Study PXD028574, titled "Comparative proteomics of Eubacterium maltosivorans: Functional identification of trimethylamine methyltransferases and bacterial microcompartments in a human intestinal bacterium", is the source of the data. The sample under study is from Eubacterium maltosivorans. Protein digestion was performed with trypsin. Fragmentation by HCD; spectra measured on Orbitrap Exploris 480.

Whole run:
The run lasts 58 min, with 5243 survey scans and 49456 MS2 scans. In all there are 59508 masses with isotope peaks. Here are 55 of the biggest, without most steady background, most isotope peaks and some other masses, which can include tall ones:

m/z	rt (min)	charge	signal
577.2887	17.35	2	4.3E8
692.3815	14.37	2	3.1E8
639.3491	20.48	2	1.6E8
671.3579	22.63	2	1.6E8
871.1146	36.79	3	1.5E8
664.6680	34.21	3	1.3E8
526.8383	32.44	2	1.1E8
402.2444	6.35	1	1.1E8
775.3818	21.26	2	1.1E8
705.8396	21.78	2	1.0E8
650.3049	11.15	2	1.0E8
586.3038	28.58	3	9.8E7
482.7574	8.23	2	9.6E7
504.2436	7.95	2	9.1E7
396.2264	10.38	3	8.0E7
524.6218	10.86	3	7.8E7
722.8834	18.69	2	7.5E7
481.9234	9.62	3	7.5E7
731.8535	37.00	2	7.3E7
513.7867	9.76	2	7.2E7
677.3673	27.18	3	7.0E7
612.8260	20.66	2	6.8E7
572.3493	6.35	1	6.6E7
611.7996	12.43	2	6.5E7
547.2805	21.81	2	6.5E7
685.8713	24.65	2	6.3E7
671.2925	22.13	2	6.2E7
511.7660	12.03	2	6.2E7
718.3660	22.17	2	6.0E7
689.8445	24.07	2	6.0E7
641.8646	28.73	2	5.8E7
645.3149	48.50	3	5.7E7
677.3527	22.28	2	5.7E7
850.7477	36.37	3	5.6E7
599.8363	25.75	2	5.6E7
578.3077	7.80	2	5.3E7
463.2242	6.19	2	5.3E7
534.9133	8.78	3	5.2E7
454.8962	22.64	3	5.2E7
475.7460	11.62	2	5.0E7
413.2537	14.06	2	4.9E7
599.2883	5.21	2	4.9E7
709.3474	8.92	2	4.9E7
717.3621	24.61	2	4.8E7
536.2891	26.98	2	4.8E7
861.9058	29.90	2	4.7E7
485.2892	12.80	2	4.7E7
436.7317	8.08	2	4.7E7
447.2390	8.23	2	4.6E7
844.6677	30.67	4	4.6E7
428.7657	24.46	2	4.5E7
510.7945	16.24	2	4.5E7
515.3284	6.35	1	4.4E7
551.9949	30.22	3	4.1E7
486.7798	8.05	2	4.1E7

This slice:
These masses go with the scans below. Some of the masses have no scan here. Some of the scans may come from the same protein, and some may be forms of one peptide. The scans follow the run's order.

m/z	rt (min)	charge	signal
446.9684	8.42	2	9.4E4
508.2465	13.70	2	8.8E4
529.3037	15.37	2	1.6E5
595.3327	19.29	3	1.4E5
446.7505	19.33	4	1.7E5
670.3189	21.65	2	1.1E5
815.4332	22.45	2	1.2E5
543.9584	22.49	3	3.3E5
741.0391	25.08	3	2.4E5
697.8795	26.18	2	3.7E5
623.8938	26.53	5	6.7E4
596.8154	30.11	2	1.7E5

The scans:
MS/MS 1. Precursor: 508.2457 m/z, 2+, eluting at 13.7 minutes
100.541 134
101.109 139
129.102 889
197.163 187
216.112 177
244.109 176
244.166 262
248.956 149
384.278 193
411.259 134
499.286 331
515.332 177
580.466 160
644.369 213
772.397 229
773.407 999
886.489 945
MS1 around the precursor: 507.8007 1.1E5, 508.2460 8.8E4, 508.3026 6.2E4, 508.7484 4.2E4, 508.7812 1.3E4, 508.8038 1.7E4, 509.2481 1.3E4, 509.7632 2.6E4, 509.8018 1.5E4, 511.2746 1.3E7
Possible peptides:
#1 GWDEQGVPK (60%)
#2 anything else (40%)
From: Aldehyde:ferredoxin oxidoreductase (CPZ25_012120, A0A4P9CB21), if the peptide is right
Assignments: 244.166: y2, 772.397: y7, 244.109: b2, 129.102: y1-H2O, 216.112: a2, 101.109: imm(K)

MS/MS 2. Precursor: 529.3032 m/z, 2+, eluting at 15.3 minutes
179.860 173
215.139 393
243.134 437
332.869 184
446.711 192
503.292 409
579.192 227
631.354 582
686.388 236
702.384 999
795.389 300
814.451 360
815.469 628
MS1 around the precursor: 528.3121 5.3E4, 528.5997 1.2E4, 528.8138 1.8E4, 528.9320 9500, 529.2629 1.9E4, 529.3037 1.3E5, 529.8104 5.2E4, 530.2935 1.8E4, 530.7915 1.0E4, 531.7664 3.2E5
Possible peptides:
#1 ELIAQSIQR (99%)
From: Ribonuclease Y (rny, A0A4V1GLX5)
Assignments: 503.292: y4, 631.354: y5, 702.384: y6, 815.469: y7, 243.134: b2, 215.139: a2

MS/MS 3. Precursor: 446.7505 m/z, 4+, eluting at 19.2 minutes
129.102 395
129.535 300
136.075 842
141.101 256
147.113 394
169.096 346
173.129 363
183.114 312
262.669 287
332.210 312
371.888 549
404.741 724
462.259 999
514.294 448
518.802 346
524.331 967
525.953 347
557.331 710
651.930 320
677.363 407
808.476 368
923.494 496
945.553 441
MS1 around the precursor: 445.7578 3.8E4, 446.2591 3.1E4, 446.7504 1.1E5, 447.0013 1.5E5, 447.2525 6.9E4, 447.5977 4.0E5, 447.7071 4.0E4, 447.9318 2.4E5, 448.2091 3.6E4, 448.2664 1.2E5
Possible peptides:
#1 TVKGQYAIDGAGVHLVR (90%)
From: Pirin family protein (CPZ25_003805, A0A4P9C558)
Assignments: 524.331: y4, 262.669: y4²⁺, 808.476: y8, 404.741: y8²⁺, 923.494: y9, 462.259: y9²⁺, 518.802: y10²⁺, 514.294: b5, 677.363: b6, 183.114: b2-H2O, 173.129: a2, 136.075: imm(Y)

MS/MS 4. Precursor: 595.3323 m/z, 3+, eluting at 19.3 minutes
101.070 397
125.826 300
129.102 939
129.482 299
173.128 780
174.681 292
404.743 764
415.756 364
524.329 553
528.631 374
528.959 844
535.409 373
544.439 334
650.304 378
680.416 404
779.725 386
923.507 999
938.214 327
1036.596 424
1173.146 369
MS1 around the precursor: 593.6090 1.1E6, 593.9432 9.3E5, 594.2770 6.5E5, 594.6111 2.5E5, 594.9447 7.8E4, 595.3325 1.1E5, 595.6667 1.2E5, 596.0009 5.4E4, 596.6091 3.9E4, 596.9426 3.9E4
The same neutral mass as scan 3, in a different charge state and at about the same time. The peaks in common include scan 3's y4, y8²⁺ and y9.
Possible peptides:
#1 TVKGQYAIDGAGVHLVR (90%)
From: Pirin family protein (CPZ25_003805, A0A4P9C558)
Assignments: 524.329: y4, 680.416: y6, 404.743: y8²⁺, 923.507: y9, 1036.596: y10, 173.128: a2, 101.070: imm(Q)

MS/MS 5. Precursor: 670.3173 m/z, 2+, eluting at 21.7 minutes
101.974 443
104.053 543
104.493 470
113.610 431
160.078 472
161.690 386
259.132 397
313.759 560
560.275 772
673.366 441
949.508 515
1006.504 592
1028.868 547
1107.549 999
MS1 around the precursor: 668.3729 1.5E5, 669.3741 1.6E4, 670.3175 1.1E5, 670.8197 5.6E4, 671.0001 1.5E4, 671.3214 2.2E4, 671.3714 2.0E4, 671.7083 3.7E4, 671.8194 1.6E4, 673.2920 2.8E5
Possible peptides:
#1 MTTGEFLQAGER (90%)
From: Aldehyde:ferredoxin oxidoreductase (CPZ25_012120, A0A4P9CB21)
Assignments: 560.275: y5, 673.366: y6, 1006.504: y9, 1107.549: y10, 104.053: imm(M)

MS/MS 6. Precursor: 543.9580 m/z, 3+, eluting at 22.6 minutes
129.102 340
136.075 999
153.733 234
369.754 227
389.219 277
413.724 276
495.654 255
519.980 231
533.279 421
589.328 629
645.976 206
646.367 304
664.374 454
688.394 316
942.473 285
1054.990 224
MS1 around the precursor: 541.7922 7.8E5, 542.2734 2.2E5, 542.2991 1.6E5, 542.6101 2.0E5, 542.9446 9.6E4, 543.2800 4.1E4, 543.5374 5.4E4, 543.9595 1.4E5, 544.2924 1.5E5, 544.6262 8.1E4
Possible peptides:
#1 HIQATLYDVTVNAGK (90%)
From: Pirin family protein (CPZ25_003805, A0A4P9C558)
Assignments: 389.219: y4, 589.328: y6, 688.394: y7, 664.374: b6, 942.473: b8, 129.102: y1-H2O, 533.279: b5-H2O, 646.367: b6-H2O, 136.075: imm(Y)

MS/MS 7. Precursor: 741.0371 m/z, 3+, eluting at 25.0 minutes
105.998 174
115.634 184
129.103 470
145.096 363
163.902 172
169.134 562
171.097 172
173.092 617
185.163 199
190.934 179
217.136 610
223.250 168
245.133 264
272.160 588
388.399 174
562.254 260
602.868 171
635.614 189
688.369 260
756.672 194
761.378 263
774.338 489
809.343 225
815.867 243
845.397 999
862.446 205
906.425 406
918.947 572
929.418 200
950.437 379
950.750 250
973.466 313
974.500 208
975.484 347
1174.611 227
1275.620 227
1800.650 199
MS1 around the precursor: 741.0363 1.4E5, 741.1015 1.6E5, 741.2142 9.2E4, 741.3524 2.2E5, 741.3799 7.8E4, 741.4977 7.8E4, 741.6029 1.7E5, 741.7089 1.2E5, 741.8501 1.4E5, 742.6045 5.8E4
Possible peptides:
#1 TAVLFGSGDSITVKAPDGQDSR (90%)
From: Pirin family protein (CPZ25_003805, A0A4P9C558)
Assignments: 562.254: y5, 774.338: y7, 973.466: y9, 845.397: y17²⁺, 918.947: y18²⁺, 975.484: y19²⁺, 173.092: b2, 272.160: b3, 145.096: a2

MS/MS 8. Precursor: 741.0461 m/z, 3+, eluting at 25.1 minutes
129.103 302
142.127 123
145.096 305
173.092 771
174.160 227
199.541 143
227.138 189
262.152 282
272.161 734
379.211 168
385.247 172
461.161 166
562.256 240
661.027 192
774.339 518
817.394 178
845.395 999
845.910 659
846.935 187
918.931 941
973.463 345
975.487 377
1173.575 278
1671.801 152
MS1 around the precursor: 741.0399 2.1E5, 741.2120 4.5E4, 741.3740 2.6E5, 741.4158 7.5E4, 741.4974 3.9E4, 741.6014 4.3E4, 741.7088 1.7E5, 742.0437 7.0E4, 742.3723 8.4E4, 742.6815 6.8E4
The same precursor as scan 7 and at about the same time. The peaks in common include that scan's b2, b3, y5, y7, y9, y17²⁺, y18²⁺ and y19²⁺.
Possible peptides:
#1 TAVLFGSGDSITVKAPDGQDSR (90%)
From: Pirin family protein (CPZ25_003805, A0A4P9C558)
Assignments: 262.152: y2, 562.256: y5, 774.339: y7, 973.463: y9, 1173.575: y11, 845.395: y17²⁺, 918.931: y18²⁺, 975.487: y19²⁺, 173.092: b2, 272.161: b3, 385.247: b4, 1671.801: y17-H2O, 145.096: a2

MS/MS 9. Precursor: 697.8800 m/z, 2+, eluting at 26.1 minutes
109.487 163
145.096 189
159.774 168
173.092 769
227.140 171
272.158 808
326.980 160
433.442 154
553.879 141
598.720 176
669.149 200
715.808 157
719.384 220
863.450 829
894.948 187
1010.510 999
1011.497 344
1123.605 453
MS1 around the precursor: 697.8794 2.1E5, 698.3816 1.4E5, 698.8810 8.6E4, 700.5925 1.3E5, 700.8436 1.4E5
Possible peptides:
#1 TAVLFGSGDSITVK (90%)
From: Pirin family protein (CPZ25_003805, A0A4P9C558)
Assignments: 719.384: y7, 863.450: y9, 1010.510: y10, 1123.605: y11, 173.092: b2, 272.158: b3, 145.096: a2

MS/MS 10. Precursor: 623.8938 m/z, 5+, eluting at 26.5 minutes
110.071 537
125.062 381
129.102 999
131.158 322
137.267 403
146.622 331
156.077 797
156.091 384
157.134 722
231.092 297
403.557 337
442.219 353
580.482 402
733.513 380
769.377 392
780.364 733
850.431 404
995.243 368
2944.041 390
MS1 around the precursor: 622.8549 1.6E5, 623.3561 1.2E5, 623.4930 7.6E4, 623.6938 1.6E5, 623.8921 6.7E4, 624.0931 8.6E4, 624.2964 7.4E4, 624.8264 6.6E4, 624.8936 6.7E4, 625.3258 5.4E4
Possible peptides: no peptide assigned

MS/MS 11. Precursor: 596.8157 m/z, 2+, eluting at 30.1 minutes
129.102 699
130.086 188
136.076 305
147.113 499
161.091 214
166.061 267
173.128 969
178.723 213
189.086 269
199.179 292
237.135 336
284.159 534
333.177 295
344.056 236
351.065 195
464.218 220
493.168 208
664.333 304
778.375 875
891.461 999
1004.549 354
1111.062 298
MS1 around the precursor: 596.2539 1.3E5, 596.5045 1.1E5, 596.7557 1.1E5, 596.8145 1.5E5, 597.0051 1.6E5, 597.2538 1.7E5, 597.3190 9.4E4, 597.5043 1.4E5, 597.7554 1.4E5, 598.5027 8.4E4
Possible peptides:
#1 STLLNSIMGEK (99%)
From: GTPase Era (era, A0A4P9C672)
Assignments: 147.113: y1, 333.177: y3, 464.218: y4, 664.333: y6, 778.375: y7, 891.461: y8, 1004.549: y9, 189.086: b2, 129.102: y1-H2O, 130.086: y1-NH3, 284.159: b3-H2O, 161.091: a2

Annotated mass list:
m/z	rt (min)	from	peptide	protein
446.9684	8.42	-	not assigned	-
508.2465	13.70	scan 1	GWDEQGVPK (uncertain)	Aldehyde:ferredoxin oxidoreductase (A0A4P9CB21), if the peptide is right
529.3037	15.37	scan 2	ELIAQSIQR	rny
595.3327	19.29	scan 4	TVKGQYAIDGAGVHLVR	Pirin family protein (A0A4P9C558)
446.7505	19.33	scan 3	TVKGQYAIDGAGVHLVR	Pirin family protein (A0A4P9C558)
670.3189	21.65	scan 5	MTTGEFLQAGER	Aldehyde:ferredoxin oxidoreductase (A0A4P9CB21)
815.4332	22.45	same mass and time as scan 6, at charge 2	HIQATLYDVTVNAGK	Pirin family protein (A0A4P9C558)
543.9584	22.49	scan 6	HIQATLYDVTVNAGK	Pirin family protein (A0A4P9C558)
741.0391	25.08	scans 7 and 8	TAVLFGSGDSITVKAPDGQDSR	Pirin family protein (A0A4P9C558)
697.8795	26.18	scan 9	TAVLFGSGDSITVK	Pirin family protein (A0A4P9C558)
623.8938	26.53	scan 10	not assigned	-
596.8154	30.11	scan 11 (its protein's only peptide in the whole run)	STLLNSIMGEK	era (rests on one peptide)

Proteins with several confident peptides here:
- Scans 3, 4, 6, 7, 8 and 9: 4 peptides of Pirin family protein (CPZ25_003805, A0A4P9C558). These scans cover residues 9-25, 168-182 and 214-235 of its 281 residues.